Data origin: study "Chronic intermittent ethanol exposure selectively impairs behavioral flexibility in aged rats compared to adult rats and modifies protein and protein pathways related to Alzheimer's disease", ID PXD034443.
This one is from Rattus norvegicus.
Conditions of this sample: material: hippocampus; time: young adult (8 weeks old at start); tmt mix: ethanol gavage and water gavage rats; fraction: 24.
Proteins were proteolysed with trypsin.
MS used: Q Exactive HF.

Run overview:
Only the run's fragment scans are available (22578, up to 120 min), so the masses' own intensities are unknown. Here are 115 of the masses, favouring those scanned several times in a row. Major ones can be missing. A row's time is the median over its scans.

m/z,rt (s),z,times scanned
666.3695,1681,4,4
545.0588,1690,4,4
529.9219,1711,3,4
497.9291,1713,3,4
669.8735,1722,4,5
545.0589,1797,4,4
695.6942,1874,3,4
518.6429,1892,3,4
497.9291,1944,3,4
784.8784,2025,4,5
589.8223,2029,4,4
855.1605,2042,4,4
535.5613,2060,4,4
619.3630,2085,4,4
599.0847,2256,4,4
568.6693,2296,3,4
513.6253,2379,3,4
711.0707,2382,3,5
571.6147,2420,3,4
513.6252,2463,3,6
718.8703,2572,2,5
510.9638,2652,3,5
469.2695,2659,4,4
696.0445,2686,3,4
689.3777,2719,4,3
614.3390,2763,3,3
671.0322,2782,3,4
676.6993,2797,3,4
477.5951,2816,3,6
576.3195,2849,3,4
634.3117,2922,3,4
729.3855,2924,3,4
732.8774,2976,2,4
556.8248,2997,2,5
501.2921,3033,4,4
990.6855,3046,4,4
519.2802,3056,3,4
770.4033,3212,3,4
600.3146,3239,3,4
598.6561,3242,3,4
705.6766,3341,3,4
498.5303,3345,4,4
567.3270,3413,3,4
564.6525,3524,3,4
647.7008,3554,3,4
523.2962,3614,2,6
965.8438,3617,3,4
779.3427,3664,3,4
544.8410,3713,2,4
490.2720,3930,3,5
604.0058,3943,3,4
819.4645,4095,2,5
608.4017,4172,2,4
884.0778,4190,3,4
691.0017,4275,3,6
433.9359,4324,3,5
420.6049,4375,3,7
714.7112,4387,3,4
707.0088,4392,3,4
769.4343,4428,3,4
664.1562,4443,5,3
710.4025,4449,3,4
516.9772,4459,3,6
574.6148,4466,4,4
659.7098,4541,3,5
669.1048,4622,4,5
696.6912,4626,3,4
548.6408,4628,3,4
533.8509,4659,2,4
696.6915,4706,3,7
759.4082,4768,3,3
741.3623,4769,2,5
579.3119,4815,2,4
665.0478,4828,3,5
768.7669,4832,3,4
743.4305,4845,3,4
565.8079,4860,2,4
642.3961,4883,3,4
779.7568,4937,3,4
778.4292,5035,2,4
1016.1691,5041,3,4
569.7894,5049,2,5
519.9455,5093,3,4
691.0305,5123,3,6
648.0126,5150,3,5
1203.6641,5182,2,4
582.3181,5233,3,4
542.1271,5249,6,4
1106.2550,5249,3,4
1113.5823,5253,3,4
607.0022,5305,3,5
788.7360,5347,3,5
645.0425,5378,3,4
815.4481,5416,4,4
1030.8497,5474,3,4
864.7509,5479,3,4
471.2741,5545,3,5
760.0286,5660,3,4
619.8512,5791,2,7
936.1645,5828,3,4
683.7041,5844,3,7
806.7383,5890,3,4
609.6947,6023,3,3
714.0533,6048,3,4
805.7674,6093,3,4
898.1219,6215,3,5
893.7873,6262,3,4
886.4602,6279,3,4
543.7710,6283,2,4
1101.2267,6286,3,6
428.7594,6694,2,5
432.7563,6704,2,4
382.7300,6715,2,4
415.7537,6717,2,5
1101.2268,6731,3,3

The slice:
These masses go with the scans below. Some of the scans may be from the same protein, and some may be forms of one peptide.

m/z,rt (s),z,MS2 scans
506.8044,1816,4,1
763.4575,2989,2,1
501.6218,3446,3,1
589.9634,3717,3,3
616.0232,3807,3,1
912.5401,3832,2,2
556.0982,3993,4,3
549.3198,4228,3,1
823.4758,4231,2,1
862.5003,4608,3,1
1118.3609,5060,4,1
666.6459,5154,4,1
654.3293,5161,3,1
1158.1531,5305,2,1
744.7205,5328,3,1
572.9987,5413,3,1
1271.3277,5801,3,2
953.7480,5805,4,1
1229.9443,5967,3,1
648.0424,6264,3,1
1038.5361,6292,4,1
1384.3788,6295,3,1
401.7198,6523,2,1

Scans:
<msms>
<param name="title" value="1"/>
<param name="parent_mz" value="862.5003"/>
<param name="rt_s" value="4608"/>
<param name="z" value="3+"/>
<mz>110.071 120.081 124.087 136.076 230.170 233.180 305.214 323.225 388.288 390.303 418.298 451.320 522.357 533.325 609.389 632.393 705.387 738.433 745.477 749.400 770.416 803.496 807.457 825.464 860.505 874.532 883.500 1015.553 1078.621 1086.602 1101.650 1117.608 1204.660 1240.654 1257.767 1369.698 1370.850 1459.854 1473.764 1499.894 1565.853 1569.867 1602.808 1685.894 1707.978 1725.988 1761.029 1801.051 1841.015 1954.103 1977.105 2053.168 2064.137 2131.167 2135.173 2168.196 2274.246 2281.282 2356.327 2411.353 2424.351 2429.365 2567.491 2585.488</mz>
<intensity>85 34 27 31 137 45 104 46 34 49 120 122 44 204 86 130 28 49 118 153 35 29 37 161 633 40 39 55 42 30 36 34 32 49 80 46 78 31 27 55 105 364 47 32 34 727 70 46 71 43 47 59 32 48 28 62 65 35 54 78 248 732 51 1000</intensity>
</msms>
Candidate sequences:
* [TMTpro]-IDVLDPEELK[TMTpro]SESAK[TMTpro] [99%]
Source protein: Polysaccharide biosynthesis domain containing 1 (Pbdc1, G3V6C3)
Matched peaks: y1 = 451.32 | y2 = 522.36 | y3 = 609.39 | y4 = 738.43 | y5 = 825.46 | y6 = 1257.77 | y7 = 1370.85 | y8 = 1499.89 | y10 = 1725.99 | y11 = 1841.02 | y12 = 1954.10 | y13 = 2053.17 | y14 = 2168.20 | b1 = 418.30 | b2 = 533.33 | b3 = 632.39 | b4 = 745.48 | b5 = 860.51 | b7 = 1086.60 | b10 = 1761.03 | b12 = 1977.11 | b13 = 2064.14 | b14 = 2135.17 | y5-H2O = 807.46 | y10-H2O = 1707.98 | a1 = 390.30 | precursor = 2585.49 | whole tag = 305.21
Likely co-fragmented peptide: [TMTpro]-QVTLGAFGHEEEVISNPLSPR (3+), giving y7 = 770.42 | b5 = 803.50 | b6 = 874.53 | y8 = 883.50 | b8 = 1078.62 | y11 = 1240.65 | y12 = 1369.70 | b11 = 1473.76 | b12 = 1602.81

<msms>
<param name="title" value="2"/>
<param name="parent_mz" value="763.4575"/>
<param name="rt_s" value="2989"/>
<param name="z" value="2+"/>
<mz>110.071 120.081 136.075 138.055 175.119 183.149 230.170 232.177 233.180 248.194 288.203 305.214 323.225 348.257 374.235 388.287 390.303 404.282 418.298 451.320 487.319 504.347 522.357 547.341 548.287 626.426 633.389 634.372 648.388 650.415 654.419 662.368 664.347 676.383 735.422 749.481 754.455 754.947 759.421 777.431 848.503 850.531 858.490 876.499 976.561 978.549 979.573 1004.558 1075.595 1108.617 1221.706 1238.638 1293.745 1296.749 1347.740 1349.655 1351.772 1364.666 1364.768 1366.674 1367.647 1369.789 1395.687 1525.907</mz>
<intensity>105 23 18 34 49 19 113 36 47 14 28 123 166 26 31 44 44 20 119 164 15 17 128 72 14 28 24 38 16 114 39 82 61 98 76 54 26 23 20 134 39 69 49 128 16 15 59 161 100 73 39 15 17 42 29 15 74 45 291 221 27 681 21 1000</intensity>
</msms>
Candidate sequences:
* [TMTpro]-LEETVQAK[TMTpro] [99%]
Source protein: Coronin-1A (Coro1a, Q91ZN1)
Matched peaks: y1 = 451.32 | y2 = 522.36 | y3 = 650.42 | y4 = 749.48 | y5 = 850.53 | y6 = 979.57 | y7 = 1108.62 | b1 = 418.30 | b2 = 547.34 | b3 = 676.38 | b4 = 777.43 | b5 = 876.50 | b6 = 1004.56 | b7 = 1075.60 | y2-H2O = 504.35 | y3-NH3 = 633.39 | b4-H2O = 759.42 | b5-H2O = 858.49 | a1 = 390.30 | a3 = 648.39 | a5 = 848.50 | a6 = 976.56 | precursor-H2O(2+) = 754.46 | precursor-NH3(2+) = 754.95 | precursor = 1525.91 | whole tag = 305.21

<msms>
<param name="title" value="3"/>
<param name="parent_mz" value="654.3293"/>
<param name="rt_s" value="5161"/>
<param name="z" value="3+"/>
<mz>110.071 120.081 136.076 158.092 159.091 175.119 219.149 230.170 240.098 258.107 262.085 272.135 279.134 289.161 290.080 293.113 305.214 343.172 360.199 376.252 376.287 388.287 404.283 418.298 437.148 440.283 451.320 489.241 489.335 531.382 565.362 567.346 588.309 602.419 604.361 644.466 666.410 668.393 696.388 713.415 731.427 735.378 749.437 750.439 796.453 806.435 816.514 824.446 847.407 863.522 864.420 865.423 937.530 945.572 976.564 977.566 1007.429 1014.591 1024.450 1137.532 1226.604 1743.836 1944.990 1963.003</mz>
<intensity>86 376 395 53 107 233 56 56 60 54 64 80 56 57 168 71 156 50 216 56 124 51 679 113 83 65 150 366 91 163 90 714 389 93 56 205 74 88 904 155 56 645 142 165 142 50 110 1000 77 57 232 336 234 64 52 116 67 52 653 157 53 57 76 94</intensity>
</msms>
Candidate sequences:
* [TMTpro]-VYEQLC[Carbamidomethyl]EFVEANR [99%]
Source protein: Apical junction component 1 homolog (Ajm1, D3ZTF0)
Matched peaks: y1 = 175.12 | y2 = 289.16 | y3 = 360.20 | y4 = 489.24 | y5 = 588.31 | y6 = 735.38 | y7 = 864.42 | y8 = 1024.45 | y9 = 1137.53 | b1 = 404.28 | b2 = 567.35 | b3 = 696.39 | b4 = 824.45 | b5 = 937.53 | b7 = 1226.60 | y1-NH3 = 158.09 | y2-NH3 = 272.14 | y3-NH3 = 343.17 | y8-NH3 = 1007.43 | b4-H2O = 806.44 | a1 = 376.29 | a3 = 668.39 | a4 = 796.45 | int. EQ-H2O = 240.10 | int. EQ = 258.11 | int. C[Carbamidomethyl]E-CO = 262.09 | int. C[Carbamidomethyl]E = 290.08 | int. YE = 293.11 | int. C[Carbamidomethyl]EF = 437.15 | immonium F = 120.08 | immonium Y = 136.08 | whole tag = 305.21

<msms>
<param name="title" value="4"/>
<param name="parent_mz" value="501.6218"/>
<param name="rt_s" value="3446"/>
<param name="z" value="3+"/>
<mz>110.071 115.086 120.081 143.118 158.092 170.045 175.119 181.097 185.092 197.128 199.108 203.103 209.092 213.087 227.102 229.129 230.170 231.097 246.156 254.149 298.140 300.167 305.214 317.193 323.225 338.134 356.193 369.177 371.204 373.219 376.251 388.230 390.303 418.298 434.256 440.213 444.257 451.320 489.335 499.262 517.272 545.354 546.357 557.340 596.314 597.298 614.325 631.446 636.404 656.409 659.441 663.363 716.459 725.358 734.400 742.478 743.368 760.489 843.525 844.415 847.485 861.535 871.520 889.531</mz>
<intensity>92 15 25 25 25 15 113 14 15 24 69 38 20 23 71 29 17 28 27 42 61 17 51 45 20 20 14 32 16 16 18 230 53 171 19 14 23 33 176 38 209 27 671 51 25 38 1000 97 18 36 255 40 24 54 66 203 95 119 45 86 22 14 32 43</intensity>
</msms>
Candidate sequences:
* [TMTpro]-LAGLTEPEAAAR [99%]
Source protein: Voltage-gated potassium channel KCNC3 (Kcnc3, Q01956)
Matched peaks: y1 = 175.12 | y2 = 246.16 | y3 = 317.19 | y4 = 388.23 | y5 = 517.27 | y6 = 614.33 | y7 = 743.37 | y8 = 844.42 | b1 = 418.30 | b2 = 489.34 | b3 = 546.36 | b4 = 659.44 | b5 = 760.49 | b6 = 889.53 | y1-NH3 = 158.09 | y2-NH3 = 229.13 | y3-NH3 = 300.17 | y4-NH3 = 371.20 | y5-H2O = 499.26 | y6-H2O = 596.31 | y6-NH3 = 597.30 | y7-H2O = 725.36 | b5-H2O = 742.48 | b6-H2O = 871.52 | a1 = 390.30 | a4 = 631.45 | a6 = 861.54 | int. EP-CO = 199.11 | int. TE-CO = 203.10 | int. EP-H2O = 209.09 | int. TE-H2O = 213.09 | int. EP = 227.10 | int. TE = 231.10 | int. PEA = 298.14 | int. PEAA = 369.18 | int. PEAAA = 440.21 | whole tag = 305.21

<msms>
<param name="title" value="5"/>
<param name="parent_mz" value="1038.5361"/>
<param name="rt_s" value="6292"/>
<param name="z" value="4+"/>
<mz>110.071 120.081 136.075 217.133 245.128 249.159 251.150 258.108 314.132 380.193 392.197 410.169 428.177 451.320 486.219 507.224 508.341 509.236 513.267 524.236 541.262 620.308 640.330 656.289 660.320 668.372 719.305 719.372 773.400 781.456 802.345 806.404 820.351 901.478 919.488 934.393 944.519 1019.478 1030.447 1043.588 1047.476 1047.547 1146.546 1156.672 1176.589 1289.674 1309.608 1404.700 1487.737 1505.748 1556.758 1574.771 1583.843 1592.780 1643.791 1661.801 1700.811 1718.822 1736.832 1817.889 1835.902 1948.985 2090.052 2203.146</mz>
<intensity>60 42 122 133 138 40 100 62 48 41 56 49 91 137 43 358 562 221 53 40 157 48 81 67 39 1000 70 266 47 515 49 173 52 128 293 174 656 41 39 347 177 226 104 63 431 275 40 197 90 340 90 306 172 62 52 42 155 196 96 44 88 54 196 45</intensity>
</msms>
Candidate sequences:
* HLEEPLSLQELDTSSGVLLPFFDPDTNIVYLC[Carbamidomethyl]GK[TMTpro] [99%]
Source protein: Coronin-1A (Coro1a, Q91ZN1)
Matched peaks: y1 = 451.32 | y2 = 508.34 | y3 = 668.37 | y4 = 781.46 | y5 = 944.52 | y6 = 1043.59 | y7 = 1156.67 | y11 = 1583.84 | y15 = 2090.05 | y16 = 2203.15 | b2 = 251.15 | b3 = 380.19 | b4 = 509.24 | b6 = 719.37 | b7 = 806.40 | b8 = 919.49 | b9 = 1047.55 | b10 = 1176.59 | b11 = 1289.67 | b12 = 1404.70 | b13 = 1505.75 | b14 = 1592.78 | b16 = 1736.83 | b17 = 1835.90 | b18 = 1948.99 | b8-H2O = 901.48 | b13-H2O = 1487.74 | b14-H2O = 1574.77 | b15-H2O = 1661.80 | b16-H2O = 1718.82 | b17-H2O = 1817.89 | int. PF-CO = 217.13 | int. PF = 245.13 | int. QE = 258.11 | int. PDT = 314.13 | int. PFF = 392.20 | int. FFD = 410.17 | int. PDTN = 428.18 | int. QELD = 486.22 | int. PFFD = 507.22 | int. PDTNI = 541.26 | int. PDTNIV = 640.33 | int. PFFDPD = 719.31 | immonium H = 110.07 | immonium F = 120.08 | immonium Y = 136.08

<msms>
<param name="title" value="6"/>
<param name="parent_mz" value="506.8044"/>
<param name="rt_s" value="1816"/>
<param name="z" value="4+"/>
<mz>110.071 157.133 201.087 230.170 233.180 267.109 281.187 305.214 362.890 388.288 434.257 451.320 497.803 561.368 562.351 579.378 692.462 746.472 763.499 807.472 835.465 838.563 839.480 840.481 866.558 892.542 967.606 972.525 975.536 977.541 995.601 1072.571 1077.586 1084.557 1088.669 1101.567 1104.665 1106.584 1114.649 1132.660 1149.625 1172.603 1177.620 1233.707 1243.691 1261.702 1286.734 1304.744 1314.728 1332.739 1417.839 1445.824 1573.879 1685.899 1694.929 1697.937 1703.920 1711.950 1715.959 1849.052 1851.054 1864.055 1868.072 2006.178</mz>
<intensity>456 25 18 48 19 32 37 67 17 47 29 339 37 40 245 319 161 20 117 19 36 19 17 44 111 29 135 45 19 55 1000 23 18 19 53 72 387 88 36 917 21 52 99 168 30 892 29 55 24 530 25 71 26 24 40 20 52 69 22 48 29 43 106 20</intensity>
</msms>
Candidate sequences:
* [TMTpro]-EK[TMTpro]EHEALQK[TMTpro] [99%]
Source protein: Inositol polyphosphate-5-phosphatase F (Inpp5f, A0A8I5ZLP4)
Matched peaks: y1 = 451.32 | y2 = 579.38 | y3 = 692.46 | y4 = 763.50 | y5 = 892.54 | b1 = 434.26 | b2 = 866.56 | b3 = 995.60 | b4 = 1132.66 | b5 = 1261.70 | b6 = 1332.74 | b7 = 1445.82 | b8 = 1573.88 | y2-H2O = 561.37 | y2-NH3 = 562.35 | y4-NH3 = 746.47 | b4-H2O = 1114.65 | b5-H2O = 1243.69 | b6-H2O = 1314.73 | a2 = 838.56 | a3 = 967.61 | a4 = 1104.67 | a5 = 1233.71 | a6 = 1304.74 | int. EA = 201.09 | int. EH = 267.11 | immonium H = 110.07 | whole tag = 305.21

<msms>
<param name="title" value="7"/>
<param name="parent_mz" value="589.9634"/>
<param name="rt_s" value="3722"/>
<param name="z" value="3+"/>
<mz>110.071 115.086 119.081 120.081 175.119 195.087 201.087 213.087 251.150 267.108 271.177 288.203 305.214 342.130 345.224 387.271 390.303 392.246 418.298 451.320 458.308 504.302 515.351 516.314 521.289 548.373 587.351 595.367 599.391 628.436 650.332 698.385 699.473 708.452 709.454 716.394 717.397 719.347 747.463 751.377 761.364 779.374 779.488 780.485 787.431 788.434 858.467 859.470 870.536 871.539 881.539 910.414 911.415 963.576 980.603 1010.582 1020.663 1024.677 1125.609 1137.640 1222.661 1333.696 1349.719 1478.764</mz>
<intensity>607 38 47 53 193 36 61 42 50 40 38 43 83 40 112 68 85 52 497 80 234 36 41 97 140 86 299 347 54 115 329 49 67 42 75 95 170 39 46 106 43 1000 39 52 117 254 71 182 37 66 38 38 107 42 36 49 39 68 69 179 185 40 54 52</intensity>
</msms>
Candidate sequences:
* [TMTpro]-SEEEMAAEAEVLR [99%]
Source protein: Bis(5'-adenosyl)-triphosphatase (Fhit, Q9JIX3)
Matched peaks: y1 = 175.12 | y2 = 288.20 | y3 = 387.27 | y4 = 516.31 | y5 = 587.35 | y6 = 716.39 | y7 = 787.43 | y8 = 858.47 | b1 = 392.25 | b2 = 521.29 | b3 = 650.33 | b4 = 779.37 | b5 = 910.41 | y2-NH3 = 271.18 | y6-H2O = 698.39 | b4-H2O = 761.36 | a4 = 751.38 | whole tag = 305.21

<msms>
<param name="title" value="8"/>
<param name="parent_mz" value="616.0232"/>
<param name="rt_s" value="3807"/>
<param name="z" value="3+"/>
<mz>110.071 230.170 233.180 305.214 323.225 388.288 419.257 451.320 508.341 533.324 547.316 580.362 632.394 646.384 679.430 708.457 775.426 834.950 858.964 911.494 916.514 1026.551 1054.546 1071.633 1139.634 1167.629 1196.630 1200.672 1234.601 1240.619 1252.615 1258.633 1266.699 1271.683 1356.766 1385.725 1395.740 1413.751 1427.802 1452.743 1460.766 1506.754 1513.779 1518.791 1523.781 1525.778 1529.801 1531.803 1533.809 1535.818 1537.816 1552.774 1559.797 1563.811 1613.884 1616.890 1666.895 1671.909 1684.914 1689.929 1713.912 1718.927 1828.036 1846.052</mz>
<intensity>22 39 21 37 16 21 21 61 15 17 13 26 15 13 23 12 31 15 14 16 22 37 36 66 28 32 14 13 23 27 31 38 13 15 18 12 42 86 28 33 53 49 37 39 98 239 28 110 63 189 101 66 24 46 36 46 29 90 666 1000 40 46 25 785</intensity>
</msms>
Candidate sequences: unknown

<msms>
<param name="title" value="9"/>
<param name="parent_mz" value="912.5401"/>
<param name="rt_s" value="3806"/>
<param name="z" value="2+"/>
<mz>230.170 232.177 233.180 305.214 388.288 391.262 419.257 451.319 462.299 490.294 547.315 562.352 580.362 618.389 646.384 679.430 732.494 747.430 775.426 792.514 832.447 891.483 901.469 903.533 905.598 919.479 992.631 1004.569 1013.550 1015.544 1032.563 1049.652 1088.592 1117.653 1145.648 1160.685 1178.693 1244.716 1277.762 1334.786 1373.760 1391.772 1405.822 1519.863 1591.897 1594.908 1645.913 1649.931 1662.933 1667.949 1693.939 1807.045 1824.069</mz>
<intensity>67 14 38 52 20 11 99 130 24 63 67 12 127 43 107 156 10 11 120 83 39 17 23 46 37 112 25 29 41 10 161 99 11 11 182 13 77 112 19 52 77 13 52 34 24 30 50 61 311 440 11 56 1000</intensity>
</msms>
Candidate sequences:
* [TMTpro]-NAGVEGSLIVEK[TMTpro] [99%]
Source protein: 60 kDa heat shock protein, mitochondrial (Hspd1, P63039)
Matched peaks: y1 = 451.32 | y2 = 580.36 | y3 = 679.43 | y4 = 792.51 | y5 = 905.60 | y6 = 992.63 | y7 = 1049.65 | y8 = 1178.69 | y9 = 1277.76 | y10 = 1334.79 | y11 = 1405.82 | b1 = 419.26 | b2 = 490.29 | b3 = 547.32 | b4 = 646.38 | b5 = 775.43 | b6 = 832.45 | b7 = 919.48 | b8 = 1032.56 | b9 = 1145.65 | b10 = 1244.72 | b11 = 1373.76 | y2-H2O = 562.35 | y8-H2O = 1160.69 | b7-H2O = 901.47 | b8-NH3 = 1015.54 | a1 = 391.26 | a2 = 462.30 | a4 = 618.39 | a5 = 747.43 | a7 = 891.48 | a8 = 1004.57 | a9 = 1117.65 | precursor-H2O(2+) = 903.53 | precursor = 1824.07 | whole tag = 305.21

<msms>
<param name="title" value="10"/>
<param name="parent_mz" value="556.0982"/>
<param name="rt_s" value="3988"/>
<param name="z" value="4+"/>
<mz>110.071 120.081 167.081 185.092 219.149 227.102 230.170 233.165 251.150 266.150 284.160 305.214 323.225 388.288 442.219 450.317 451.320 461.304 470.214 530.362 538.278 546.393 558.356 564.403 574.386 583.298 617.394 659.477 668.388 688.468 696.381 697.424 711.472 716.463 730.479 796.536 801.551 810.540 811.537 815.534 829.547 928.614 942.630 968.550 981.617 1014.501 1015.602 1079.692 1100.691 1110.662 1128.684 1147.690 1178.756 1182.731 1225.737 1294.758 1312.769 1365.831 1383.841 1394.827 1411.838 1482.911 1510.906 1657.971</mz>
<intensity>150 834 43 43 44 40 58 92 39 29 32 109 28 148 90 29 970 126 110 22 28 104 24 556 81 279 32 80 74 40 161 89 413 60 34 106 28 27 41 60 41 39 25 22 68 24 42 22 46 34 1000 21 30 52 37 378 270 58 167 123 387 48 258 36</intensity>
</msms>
Candidate sequences:
* FGQHLIK[TMTpro]PSVVFLK[TMTpro] [99%]
Source protein: Bis(5'-adenosyl)-triphosphatase (Fhit, Q9JIX3)
Matched peaks: y1 = 451.32 | y2 = 564.40 | y3 = 711.47 | y4 = 810.54 | b4 = 470.21 | b5 = 583.30 | b6 = 696.38 | b7 = 1128.68 | b8 = 1225.74 | b9 = 1312.77 | b10 = 1411.84 | b11 = 1510.91 | b12 = 1657.97 | y2-H2O = 546.39 | y9-NH3(2+) = 811.54 | b9-H2O = 1294.76 | a4 = 442.22 | a6 = 668.39 | a7 = 1100.69 | a10 = 1383.84 | a11 = 1482.91 | int. PS-H2O = 167.08 | int. PS = 185.09 | int. HL = 251.15 | int. PSV-H2O = 266.15 | int. PSV = 284.16 | int. K[TMTpro]P = 530.36 | int. K[TMTpro]PS = 617.39 | int. LIK[TMTpro] = 659.48 | int. K[TMTpro]PSV = 716.46 | int. IK[TMTpro]PS = 730.48 | int. HLIK[TMTpro] = 796.54 | immonium H = 110.07 | immonium F = 120.08 | whole tag = 305.21

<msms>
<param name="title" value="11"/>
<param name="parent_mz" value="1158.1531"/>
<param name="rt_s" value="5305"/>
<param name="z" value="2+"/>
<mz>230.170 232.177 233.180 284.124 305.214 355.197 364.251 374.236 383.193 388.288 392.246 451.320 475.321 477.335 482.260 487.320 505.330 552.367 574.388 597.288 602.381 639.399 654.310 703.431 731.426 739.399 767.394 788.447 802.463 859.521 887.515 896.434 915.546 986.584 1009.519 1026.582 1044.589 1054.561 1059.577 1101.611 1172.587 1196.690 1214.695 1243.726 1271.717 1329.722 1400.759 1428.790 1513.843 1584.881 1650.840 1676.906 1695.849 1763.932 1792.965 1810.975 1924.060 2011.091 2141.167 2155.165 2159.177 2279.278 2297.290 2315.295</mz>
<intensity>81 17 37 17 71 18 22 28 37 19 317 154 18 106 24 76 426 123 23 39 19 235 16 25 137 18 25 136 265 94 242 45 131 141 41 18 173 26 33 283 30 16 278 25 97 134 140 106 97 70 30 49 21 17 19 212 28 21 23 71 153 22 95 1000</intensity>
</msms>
Candidate sequences:
* [TMTpro]-SLPEGVVDGIEIYSTK[TMTpro] [99%]
Source protein: Inter-alpha-trypsin inhibitor heavy chain H3 (Itih3, Q63416)
Matched peaks: y1 = 451.32 | y2 = 552.37 | y3 = 639.40 | y4 = 802.46 | y5 = 915.55 | y6 = 1044.59 | y8 = 1214.70 | y9 = 1329.72 | y10 = 1428.79 | y12 = 1584.88 | y14 = 1810.98 | y15 = 1924.06 | b1 = 392.25 | b2 = 505.33 | b3 = 602.38 | b4 = 731.43 | b5 = 788.45 | b6 = 887.52 | b7 = 986.58 | b8 = 1101.61 | b10 = 1271.72 | b11 = 1400.76 | b12 = 1513.84 | b13 = 1676.91 | b14 = 1763.93 | y6-H2O = 1026.58 | y8-H2O = 1196.69 | y14-H2O = 1792.97 | b2-H2O = 487.32 | a1 = 364.25 | a2 = 477.34 | a3 = 574.39 | a4 = 703.43 | a6 = 859.52 | a10 = 1243.73 | precursor = 2315.30 | int. PEG = 284.12 | int. PEGV = 383.19 | int. PEGVV = 482.26 | int. PEGVVD = 597.29 | whole tag = 305.21

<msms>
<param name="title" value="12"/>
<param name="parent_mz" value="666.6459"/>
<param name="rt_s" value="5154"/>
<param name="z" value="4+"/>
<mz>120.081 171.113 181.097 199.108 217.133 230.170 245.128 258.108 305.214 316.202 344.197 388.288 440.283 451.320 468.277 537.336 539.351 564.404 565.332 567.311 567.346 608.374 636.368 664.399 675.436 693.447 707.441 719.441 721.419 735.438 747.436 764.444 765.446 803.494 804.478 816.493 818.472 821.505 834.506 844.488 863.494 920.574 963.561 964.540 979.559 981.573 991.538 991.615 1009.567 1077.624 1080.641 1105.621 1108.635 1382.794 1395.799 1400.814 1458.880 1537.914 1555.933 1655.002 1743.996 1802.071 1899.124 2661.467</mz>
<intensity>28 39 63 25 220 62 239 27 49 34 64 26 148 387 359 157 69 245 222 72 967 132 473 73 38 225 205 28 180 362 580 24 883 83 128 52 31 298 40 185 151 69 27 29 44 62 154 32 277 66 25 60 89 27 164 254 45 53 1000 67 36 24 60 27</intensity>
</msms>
Candidate sequences: unknown

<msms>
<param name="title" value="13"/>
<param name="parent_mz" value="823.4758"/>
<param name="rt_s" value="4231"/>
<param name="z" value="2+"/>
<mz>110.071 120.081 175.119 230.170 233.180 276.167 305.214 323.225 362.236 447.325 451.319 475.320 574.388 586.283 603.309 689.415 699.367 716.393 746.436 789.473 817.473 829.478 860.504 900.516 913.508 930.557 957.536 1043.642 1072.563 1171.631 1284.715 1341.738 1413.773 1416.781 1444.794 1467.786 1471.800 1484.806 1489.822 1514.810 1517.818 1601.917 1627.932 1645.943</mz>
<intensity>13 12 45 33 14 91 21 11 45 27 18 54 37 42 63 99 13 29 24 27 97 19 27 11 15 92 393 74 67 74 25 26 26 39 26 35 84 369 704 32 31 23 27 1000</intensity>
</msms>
Candidate sequences:
* [TMTpro]-GIVDGAILPTETR [99%]
Source protein: Autophagy related 2B (Atg2b, F1MAF8)
Matched peaks: y1 = 175.12 | y2 = 276.17 | y5 = 603.31 | y6 = 716.39 | y7 = 829.48 | y8 = 900.52 | y9 = 957.54 | y10 = 1072.56 | y11 = 1171.63 | y12 = 1284.72 | b1 = 362.24 | b2 = 475.32 | b3 = 574.39 | b4 = 689.42 | b5 = 746.44 | b6 = 817.47 | b7 = 930.56 | b8 = 1043.64 | y5-NH3 = 586.28 | y6-NH3 = 699.37 | a2 = 447.33 | precursor = 1645.94 | whole tag = 305.21

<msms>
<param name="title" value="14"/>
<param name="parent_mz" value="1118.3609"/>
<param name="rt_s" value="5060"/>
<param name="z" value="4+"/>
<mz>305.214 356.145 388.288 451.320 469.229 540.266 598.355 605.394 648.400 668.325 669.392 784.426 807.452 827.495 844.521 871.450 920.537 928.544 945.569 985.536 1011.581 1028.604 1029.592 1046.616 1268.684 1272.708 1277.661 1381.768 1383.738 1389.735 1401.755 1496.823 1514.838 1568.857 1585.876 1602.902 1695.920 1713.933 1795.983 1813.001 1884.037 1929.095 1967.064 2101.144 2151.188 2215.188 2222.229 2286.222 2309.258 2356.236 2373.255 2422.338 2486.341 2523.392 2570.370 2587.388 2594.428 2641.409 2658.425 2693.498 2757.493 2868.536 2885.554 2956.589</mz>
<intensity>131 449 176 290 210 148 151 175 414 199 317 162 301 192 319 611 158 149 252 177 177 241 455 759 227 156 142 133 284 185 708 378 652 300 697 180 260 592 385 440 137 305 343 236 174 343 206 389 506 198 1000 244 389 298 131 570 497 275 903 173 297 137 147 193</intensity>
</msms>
Candidate sequences:
* QSK[TMTpro]PVTTPEEIAQVATISANGDK[TMTpro]DIGNIISDAM[Oxidation]K[TMTpro] [99%]
Source protein: 60 kDa heat shock protein, mitochondrial (Hspd1, P63039)
Matched peaks: y1 = 451.32 | y2 = 598.36 | y3 = 669.39 | y4 = 784.43 | y5 = 871.45 | y9 = 1268.68 | y10 = 1381.77 | y12 = 1929.10 | y14 = 2101.14 | y15 = 2215.19 | y16 = 2286.22 | y17 = 2373.26 | y18 = 2486.34 | y19 = 2587.39 | y20 = 2658.43 | y21 = 2757.49 | y22 = 2885.55 | y23 = 2956.59 | b3 = 648.40 | b5 = 844.52 | b6 = 945.57 | b7 = 1046.62 | b9 = 1272.71 | b10 = 1401.76 | b11 = 1514.84 | b12 = 1585.88 | b13 = 1713.93 | b14 = 1813.00 | b15 = 1884.04 | y3-CH4SO = 605.39 | y5-CH4SO = 807.45 | y6-CH4SO = 920.54 | y15-CH4SO = 2151.19 | y16-CH4SO = 2222.23 | y17-CH4SO = 2309.26 | y17-NH3 = 2356.24 | y18-CH4SO = 2422.34 | y19-CH4SO = 2523.39 | y19-NH3 = 2570.37 | y20-CH4SO = 2594.43 | y20-NH3 = 2641.41 | y21-CH4SO = 2693.50 | y22-NH3 = 2868.54 | b5-NH3 = 827.50 | b6-NH3 = 928.54 | b7-H2O = 1028.60 | b7-NH3 = 1029.59 | b10-H2O = 1383.74 | b12-NH3 = 1568.86 | b13-H2O = 1695.92 | b14-NH3 = 1795.98 | b16-H2O = 1967.06 | int. PEE = 356.15 | int. PEEI = 469.23 | int. PEEIA = 540.27 | int. PEEIAQ = 668.33 | whole tag = 305.21

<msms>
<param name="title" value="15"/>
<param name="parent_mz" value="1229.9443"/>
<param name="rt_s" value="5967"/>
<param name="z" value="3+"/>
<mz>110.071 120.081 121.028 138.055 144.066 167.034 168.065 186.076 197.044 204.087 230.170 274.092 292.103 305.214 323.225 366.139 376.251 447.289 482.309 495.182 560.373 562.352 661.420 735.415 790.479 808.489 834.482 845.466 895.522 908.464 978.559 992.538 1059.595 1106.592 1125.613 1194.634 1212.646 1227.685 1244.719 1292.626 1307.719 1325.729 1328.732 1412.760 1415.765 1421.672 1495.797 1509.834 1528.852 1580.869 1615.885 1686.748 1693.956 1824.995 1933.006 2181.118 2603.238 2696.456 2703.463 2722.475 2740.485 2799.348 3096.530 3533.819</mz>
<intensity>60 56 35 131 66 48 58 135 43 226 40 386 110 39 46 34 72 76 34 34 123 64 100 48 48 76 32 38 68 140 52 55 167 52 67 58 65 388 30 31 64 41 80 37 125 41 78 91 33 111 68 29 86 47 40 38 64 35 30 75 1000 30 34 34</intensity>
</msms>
Candidate sequences:
* [TMTpro]-SALQAIGVEAHQAIMIGDDIVGDVGGAQQC[Carbamidomethyl]GM[Oxidation]R [55%]
Source protein: Phospholysine phosphohistidine inorganic pyrophosphate phosphatase (Lhpp, Q5I0D5), if the peptide is right
Matched peaks: b10 = 1244.72 | b12 = 1509.83 | b13 = 1580.87 | b14 = 1693.96 | b15 = 1825.00 | y17-CH4SO = 1686.75 | b10-NH3 = 1227.69 | immonium H = 110.07 | whole tag = 305.21

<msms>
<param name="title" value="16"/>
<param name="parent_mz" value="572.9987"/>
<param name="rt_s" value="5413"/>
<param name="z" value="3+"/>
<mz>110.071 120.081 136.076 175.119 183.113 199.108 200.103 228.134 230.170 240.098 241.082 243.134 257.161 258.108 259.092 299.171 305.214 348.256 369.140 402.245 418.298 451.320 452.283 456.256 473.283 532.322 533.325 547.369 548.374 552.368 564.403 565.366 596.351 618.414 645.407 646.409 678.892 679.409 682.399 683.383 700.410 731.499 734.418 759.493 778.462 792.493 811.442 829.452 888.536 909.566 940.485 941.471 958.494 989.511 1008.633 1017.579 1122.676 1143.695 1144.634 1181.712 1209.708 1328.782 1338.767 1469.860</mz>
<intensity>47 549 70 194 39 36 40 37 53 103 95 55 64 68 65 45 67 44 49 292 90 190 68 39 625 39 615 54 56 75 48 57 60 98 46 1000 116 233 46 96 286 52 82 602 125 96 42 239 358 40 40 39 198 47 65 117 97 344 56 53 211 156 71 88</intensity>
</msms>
Candidate sequences:
* [TMTpro]-LDLLEEQVAGAVR [99%]
Source protein: Elastin microfibril interfacer 1 (Emilin1, A0A8I6AGS7)
Matched peaks: y1 = 175.12 | y4 = 402.25 | y5 = 473.28 | y7 = 700.41 | y8 = 829.45 | y9 = 958.49 | b1 = 418.30 | b2 = 533.33 | b3 = 646.41 | b4 = 759.49 | b5 = 888.54 | b6 = 1017.58 | y2-NH3 = 257.16 | y5-NH3 = 456.26 | y7-NH3 = 683.38 | y8-H2O = 811.44 | y9-H2O = 940.49 | y9-NH3 = 941.47 | a3 = 618.41 | a4 = 731.50 | int. AGA = 200.10 | int. QV = 228.13 | int. EQ-H2O = 240.10 | int. EE-H2O = 241.08 | int. LE = 243.13 | int. EQ = 258.11 | int. EE = 259.09 | int. QVA = 299.17 | whole tag = 305.21

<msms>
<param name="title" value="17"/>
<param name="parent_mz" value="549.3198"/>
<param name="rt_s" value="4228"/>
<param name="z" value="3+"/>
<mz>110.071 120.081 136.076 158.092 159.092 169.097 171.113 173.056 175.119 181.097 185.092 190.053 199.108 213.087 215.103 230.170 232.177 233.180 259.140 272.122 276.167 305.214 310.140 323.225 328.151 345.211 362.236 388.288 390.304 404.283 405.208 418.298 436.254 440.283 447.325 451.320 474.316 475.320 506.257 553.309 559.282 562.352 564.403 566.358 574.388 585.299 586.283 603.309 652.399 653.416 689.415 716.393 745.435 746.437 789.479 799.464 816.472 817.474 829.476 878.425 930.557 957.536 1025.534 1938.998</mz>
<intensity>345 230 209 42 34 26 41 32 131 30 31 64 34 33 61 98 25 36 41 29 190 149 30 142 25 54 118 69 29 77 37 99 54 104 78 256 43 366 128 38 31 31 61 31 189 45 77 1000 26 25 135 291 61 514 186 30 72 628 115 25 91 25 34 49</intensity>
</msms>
The same neutral mass as scan 13, in a different charge state and at about the same time. Recurring here: scan 13's b6, b7, y1, y2, y5, y6, y7 and y9.
Candidate sequences:
* [TMTpro]-GIVDGAILPTETR [99%]
Source protein: Autophagy related 2B (Atg2b, F1MAF8)
Matched peaks: y1 = 175.12 | y2 = 276.17 | y3 = 405.21 | y4 = 506.26 | y5 = 603.31 | y6 = 716.39 | y7 = 829.48 | y9 = 957.54 | b1 = 362.24 | b2 = 475.32 | b3 = 574.39 | b4 = 689.42 | b5 = 746.44 | b6 = 817.47 | b7 = 930.56 | y1-NH3 = 158.09 | y2-NH3 = 259.14 | y5-H2O = 585.30 | y5-NH3 = 586.28 | b6-H2O = 799.46 | a2 = 447.33 | a6 = 789.48 | int. PT-CO = 171.11 | int. DG = 173.06 | int. PT-H2O = 181.10 | int. PT = 199.11 | int. VD = 215.10 | int. VDG = 272.12 | int. PTE-H2O = 310.14 | int. PTE = 328.15 | whole tag = 305.21

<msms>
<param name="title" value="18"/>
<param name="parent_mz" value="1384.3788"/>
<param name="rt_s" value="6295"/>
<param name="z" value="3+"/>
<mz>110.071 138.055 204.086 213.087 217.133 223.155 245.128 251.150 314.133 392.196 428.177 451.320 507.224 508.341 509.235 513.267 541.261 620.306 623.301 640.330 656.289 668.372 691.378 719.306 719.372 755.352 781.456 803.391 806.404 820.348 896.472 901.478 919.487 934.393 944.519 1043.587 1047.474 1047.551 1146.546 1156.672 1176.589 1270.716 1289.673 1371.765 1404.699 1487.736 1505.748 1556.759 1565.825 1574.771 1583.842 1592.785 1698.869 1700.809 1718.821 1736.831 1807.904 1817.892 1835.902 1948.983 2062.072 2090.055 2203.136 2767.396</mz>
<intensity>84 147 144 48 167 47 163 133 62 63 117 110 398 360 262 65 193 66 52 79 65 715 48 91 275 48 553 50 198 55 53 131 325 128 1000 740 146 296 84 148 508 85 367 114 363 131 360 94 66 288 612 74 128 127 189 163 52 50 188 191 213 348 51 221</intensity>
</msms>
Same neutral mass as scan 5, at another charge and at about the same time. The peaks in common include scan 5's y3, y4, y5, y6, y7, y11, y15 and y16.
Candidate sequences:
* HLEEPLSLQELDTSSGVLLPFFDPDTNIVYLC[Carbamidomethyl]GK[TMTpro] [99%]
Source protein: Coronin-1A (Coro1a, Q91ZN1)
Matched peaks: y1 = 451.32 | y2 = 508.34 | y3 = 668.37 | y4 = 781.46 | y5 = 944.52 | y6 = 1043.59 | y7 = 1156.67 | y8 = 1270.72 | y9 = 1371.77 | y11 = 1583.84 | y12 = 1698.87 | y15 = 2090.06 | y16 = 2203.14 | b2 = 251.15 | b4 = 509.24 | b6 = 719.37 | b7 = 806.40 | b8 = 919.49 | b9 = 1047.55 | b10 = 1176.59 | b11 = 1289.67 | b12 = 1404.70 | b13 = 1505.75 | b14 = 1592.79 | b16 = 1736.83 | b17 = 1835.90 | b18 = 1948.98 | b19 = 2062.07 | y11-H2O = 1565.83 | b8-H2O = 901.48 | b13-H2O = 1487.74 | b14-H2O = 1574.77 | b16-H2O = 1718.82 | b17-H2O = 1817.89 | a2 = 223.16 | a6 = 691.38 | a17 = 1807.90 | int. DP = 213.09 | int. PF-CO = 217.13 | int. PF = 245.13 | int. PDT = 314.13 | int. PFF = 392.20 | int. PDTN = 428.18 | int. PFFD = 507.22 | int. PDTNI = 541.26 | int. PDTNIV = 640.33 | int. PFFDPD = 719.31 | immonium H = 110.07

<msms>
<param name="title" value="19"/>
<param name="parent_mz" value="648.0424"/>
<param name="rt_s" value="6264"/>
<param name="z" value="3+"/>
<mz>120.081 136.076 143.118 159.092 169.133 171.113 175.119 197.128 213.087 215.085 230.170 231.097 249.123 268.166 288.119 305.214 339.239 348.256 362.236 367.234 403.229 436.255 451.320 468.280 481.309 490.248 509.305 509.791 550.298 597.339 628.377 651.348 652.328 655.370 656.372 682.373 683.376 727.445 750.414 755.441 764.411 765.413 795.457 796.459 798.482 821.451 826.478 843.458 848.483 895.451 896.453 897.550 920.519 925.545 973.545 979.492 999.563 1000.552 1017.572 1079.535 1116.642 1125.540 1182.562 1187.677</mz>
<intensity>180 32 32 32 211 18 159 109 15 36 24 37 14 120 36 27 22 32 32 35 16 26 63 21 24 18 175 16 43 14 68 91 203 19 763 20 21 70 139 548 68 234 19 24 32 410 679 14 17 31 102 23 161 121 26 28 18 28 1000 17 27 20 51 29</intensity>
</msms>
Candidate sequences:
* [TMTpro]-GFFVAVPVAVTFLDR [99%]
Source protein: Mitochondrial inner membrane protease subunit (Immp2l, A0ABK0L1N8)
Matched peaks: y1 = 175.12 | y3 = 403.23 | y4 = 550.30 | y5 = 651.35 | y6 = 750.41 | y7 = 821.45 | y8 = 920.52 | y9 = 1017.57 | y10 = 1116.64 | y11 = 1187.68 | b1 = 362.24 | b2 = 509.31 | b3 = 656.37 | b4 = 755.44 | b5 = 826.48 | b6 = 925.55 | y9-H2O = 999.56 | y9-NH3 = 1000.55 | a2 = 481.31 | a3 = 628.38 | a4 = 727.45 | a5 = 798.48 | a6 = 897.55 | int. VA-CO = 143.12 | int. VP-CO = 169.13 | int. VA = 171.11 | int. VP = 197.13 | int. TF = 249.12 | int. AVP = 268.17 | int. VAVP = 367.23 | int. PVAVT = 468.28 | immonium F = 120.08 | whole tag = 305.21

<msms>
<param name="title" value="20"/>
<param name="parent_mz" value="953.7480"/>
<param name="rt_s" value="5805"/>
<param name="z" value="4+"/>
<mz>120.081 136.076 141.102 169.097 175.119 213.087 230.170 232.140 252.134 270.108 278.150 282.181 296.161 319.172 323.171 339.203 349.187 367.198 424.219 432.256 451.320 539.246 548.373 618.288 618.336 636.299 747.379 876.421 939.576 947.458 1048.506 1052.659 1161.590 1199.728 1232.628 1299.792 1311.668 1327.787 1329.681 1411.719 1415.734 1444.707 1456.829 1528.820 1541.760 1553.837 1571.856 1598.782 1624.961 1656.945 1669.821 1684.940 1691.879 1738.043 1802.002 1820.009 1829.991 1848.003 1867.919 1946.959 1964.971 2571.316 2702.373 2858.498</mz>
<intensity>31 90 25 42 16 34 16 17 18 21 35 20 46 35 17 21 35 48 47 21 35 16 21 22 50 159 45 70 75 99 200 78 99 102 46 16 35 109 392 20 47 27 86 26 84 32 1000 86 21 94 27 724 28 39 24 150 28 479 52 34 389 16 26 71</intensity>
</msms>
Candidate sequences:
* [TMTpro]-K[TMTpro]SDLFQEDLYPPTAGPDPALTAEEWLSGR [99%]
Source protein: Coronin-1A (Coro1a, Q91ZN1)
Matched peaks: y1 = 175.12 | y2 = 232.14 | y3 = 319.17 | y4 = 432.26 | y5 = 618.34 | y6 = 747.38 | y7 = 876.42 | y8 = 947.46 | y9 = 1048.51 | y10 = 1161.59 | y11 = 1232.63 | y12 = 1329.68 | y13 = 1444.71 | y14 = 1541.76 | y15 = 1598.78 | y16 = 1669.82 | y18 = 1867.92 | y19 = 1964.97 | b3 = 939.58 | b4 = 1052.66 | b5 = 1199.73 | b6 = 1327.79 | b7 = 1456.83 | b8 = 1571.86 | b9 = 1684.94 | b10 = 1848.00 | y12-H2O = 1311.67 | y19-H2O = 1946.96 | b8-H2O = 1553.84 | b10-H2O = 1829.99 | a6 = 1299.79 | a9 = 1656.95 | a10 = 1820.01 | int. PA-CO = 141.10 | int. PA = 169.10 | int. PD = 213.09 | int. GPD = 270.11 | int. PPT-H2O = 278.15 | int. PAL = 282.18 | int. PPT = 296.16 | int. PPTA = 367.20 | int. PPTAG = 424.22 | int. PTAGPD = 539.25 | immonium F = 120.08 | immonium Y = 136.08

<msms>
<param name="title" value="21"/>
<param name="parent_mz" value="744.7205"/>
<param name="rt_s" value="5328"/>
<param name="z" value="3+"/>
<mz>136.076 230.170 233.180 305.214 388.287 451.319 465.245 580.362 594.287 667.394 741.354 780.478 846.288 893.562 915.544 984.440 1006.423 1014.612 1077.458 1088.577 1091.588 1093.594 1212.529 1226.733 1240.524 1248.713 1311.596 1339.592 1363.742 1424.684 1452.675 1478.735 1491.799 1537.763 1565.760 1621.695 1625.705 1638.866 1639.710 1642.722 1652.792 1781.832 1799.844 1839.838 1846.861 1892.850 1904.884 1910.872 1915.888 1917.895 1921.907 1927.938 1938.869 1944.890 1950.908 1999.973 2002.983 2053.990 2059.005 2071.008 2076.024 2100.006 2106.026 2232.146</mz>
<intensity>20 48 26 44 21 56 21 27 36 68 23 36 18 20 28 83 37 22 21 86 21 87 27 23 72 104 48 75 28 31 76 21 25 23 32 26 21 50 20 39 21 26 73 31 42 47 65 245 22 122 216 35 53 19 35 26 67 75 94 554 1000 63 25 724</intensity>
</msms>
Candidate sequences:
* [TMTpro]-C[Carbamidomethyl]EFQDAYVLLSEK[TMTpro] with a sodium ion in place of a proton (+21.982 Da) (unlocalised) [90%]
Source protein: 60 kDa heat shock protein, mitochondrial (Hspd1, P63039)
Matched peaks: y1 = 451.32 | y2 = 580.36 | y3 = 667.39 | y4 = 780.48 | y5 = 893.56 | y8 = 1226.73 | y9 = 1363.74 | y10 = 1491.80 | y11 = 1638.87 | b1 = 465.25 | b2 = 594.29 | b3 = 741.35 | b5 = 1006.42 | b6 = 1077.46 | b7 = 1240.52 | b8 = 1339.59 | b9 = 1452.68 | b10 = 1565.76 | b11 = 1652.79 | b12 = 1781.83 | a7 = 1212.53 | a8 = 1311.60 | a9 = 1424.68 | a10 = 1537.76 | precursor = 2232.15 | immonium Y = 136.08 | whole tag = 305.21

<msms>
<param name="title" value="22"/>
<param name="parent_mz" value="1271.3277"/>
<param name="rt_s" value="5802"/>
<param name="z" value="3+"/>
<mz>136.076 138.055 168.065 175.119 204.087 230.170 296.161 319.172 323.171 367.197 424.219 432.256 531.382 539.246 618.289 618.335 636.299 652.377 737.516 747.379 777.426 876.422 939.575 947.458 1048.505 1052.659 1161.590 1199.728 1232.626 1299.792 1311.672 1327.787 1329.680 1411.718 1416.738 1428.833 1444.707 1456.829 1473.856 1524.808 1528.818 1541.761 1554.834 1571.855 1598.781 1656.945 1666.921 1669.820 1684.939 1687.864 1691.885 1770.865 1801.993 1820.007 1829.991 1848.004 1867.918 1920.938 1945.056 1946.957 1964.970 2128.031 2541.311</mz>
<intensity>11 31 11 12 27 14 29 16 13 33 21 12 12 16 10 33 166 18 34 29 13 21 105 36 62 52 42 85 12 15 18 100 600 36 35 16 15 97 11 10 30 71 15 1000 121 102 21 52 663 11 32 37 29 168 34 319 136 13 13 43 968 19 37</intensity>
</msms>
Same neutral mass as scan 20, in a different charge state and at about the same time. Recurring here: that scan's y11, y12, y13, y14, y15, y16, y18 and y19.
Candidate sequences:
* [TMTpro]-K[TMTpro]SDLFQEDLYPPTAGPDPALTAEEWLSGR [99%]
Source protein: Coronin-1A (Coro1a, Q91ZN1)
Matched peaks: y1 = 175.12 | y3 = 319.17 | y4 = 432.26 | y5 = 618.34 | y6 = 747.38 | y7 = 876.42 | y8 = 947.46 | y9 = 1048.51 | y10 = 1161.59 | y11 = 1232.63 | y12 = 1329.68 | y13 = 1444.71 | y14 = 1541.76 | y15 = 1598.78 | y16 = 1669.82 | y17 = 1770.87 | y18 = 1867.92 | y19 = 1964.97 | y20 = 2128.03 | b1 = 737.52 | b3 = 939.58 | b4 = 1052.66 | b5 = 1199.73 | b6 = 1327.79 | b7 = 1456.83 | b8 = 1571.86 | b9 = 1684.94 | b10 = 1848.00 | b11 = 1945.06 | y12-H2O = 1311.67 | y19-H2O = 1946.96 | b8-NH3 = 1554.83 | b8-H2O(2+) = 777.43 | b9-H2O = 1666.92 | b10-H2O = 1829.99 | a6 = 1299.79 | a7 = 1428.83 | a9 = 1656.95 | a10 = 1820.01 | int. PPT = 296.16 | int. PPTA = 367.20 | int. PPTAG = 424.22 | int. PTAGPD = 539.25 | immonium Y = 136.08

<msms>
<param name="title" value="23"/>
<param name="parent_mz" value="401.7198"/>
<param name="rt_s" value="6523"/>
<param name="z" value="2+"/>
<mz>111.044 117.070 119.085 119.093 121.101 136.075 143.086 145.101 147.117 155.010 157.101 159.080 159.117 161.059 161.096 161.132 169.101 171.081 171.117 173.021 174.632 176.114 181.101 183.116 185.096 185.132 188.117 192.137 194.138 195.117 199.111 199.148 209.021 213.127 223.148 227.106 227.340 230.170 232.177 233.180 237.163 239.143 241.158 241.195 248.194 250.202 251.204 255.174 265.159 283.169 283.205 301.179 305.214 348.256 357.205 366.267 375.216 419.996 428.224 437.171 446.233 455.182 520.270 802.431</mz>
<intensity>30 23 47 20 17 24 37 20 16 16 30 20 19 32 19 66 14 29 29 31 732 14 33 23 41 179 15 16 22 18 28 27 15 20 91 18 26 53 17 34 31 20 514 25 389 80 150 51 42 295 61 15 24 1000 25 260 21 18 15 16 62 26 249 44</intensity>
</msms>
Candidate sequences: no peptide assigned

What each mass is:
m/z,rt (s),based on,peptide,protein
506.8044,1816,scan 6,[TMTpro]-EK[TMTpro]EHEALQK[TMTpro],Inpp5f
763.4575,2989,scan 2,[TMTpro]-LEETVQAK[TMTpro],Coro1a
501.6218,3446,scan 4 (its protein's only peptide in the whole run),[TMTpro]-LAGLTEPEAAAR,Kcnc3 (rests on one peptide)
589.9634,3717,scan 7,[TMTpro]-SEEEMAAEAEVLR,Fhit
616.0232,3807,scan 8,unlabelled,-
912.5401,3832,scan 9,[TMTpro]-NAGVEGSLIVEK[TMTpro],Hspd1
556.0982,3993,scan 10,FGQHLIK[TMTpro]PSVVFLK[TMTpro],Fhit
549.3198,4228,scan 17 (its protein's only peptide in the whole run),[TMTpro]-GIVDGAILPTETR,Atg2b (rests on one peptide)
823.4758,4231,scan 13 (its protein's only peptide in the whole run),[TMTpro]-GIVDGAILPTETR,Atg2b (rests on one peptide)
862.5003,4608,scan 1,[TMTpro]-IDVLDPEELK[TMTpro]SESAK[TMTpro],Pbdc1
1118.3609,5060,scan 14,QSK[TMTpro]PVTTPEEIAQVATISANGDK[TMTpro]DIGNIISDAM[Oxidation]K[TMTpro],Hspd1
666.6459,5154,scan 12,unlabelled,-
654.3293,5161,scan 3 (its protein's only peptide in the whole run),[TMTpro]-VYEQLC[Carbamidomethyl]EFVEANR,Ajm1 (rests on one peptide)
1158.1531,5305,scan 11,[TMTpro]-SLPEGVVDGIEIYSTK[TMTpro],Itih3
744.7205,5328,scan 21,"[TMTpro]-C[Carbamidomethyl]EFQDAYVLLSEK[TMTpro], carrying a sodium ion in place of a proton (+21.982 Da) at an undetermined site",Hspd1
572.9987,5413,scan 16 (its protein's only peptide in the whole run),[TMTpro]-LDLLEEQVAGAVR,Emilin1 (rests on one peptide)
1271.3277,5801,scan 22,[TMTpro]-K[TMTpro]SDLFQEDLYPPTAGPDPALTAEEWLSGR,Coro1a
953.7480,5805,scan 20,[TMTpro]-K[TMTpro]SDLFQEDLYPPTAGPDPALTAEEWLSGR,Coro1a
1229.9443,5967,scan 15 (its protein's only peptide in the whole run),[TMTpro]-SALQAIGVEAHQAIMIGDDIVGDVGGAQQC[Carbamidomethyl]GM[Oxidation]R (uncertain),"Lhpp, if the peptide is right (rests on one peptide)"
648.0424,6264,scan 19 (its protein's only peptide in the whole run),[TMTpro]-GFFVAVPVAVTFLDR,Immp2l (rests on one peptide)
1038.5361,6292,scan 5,HLEEPLSLQELDTSSGVLLPFFDPDTNIVYLC[Carbamidomethyl]GK[TMTpro],Coro1a
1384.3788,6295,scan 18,HLEEPLSLQELDTSSGVLLPFFDPDTNIVYLC[Carbamidomethyl]GK[TMTpro],Coro1a
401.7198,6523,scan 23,unlabelled,-

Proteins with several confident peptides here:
- Scans 2, 5, 18, 20 and 22: 3 peptides of Coronin-1A (Coro1a, Q91ZN1). These scans cover residues 254-287, 355-383 and 454-461 of its 461 residues.
- Scans 7 and 10: 2 peptides of Bis(5'-adenosyl)-triphosphatase (Fhit, Q9JIX3). These scans cover residues 5-18 and 133-145 of its 150 residues.
- Scans 9, 14 and 21: 3 peptides of 60 kDa heat shock protein, mitochondrial (Hspd1, P63039). These scans cover residues 158-191, 237-249 and 482-493 of its 573 residues.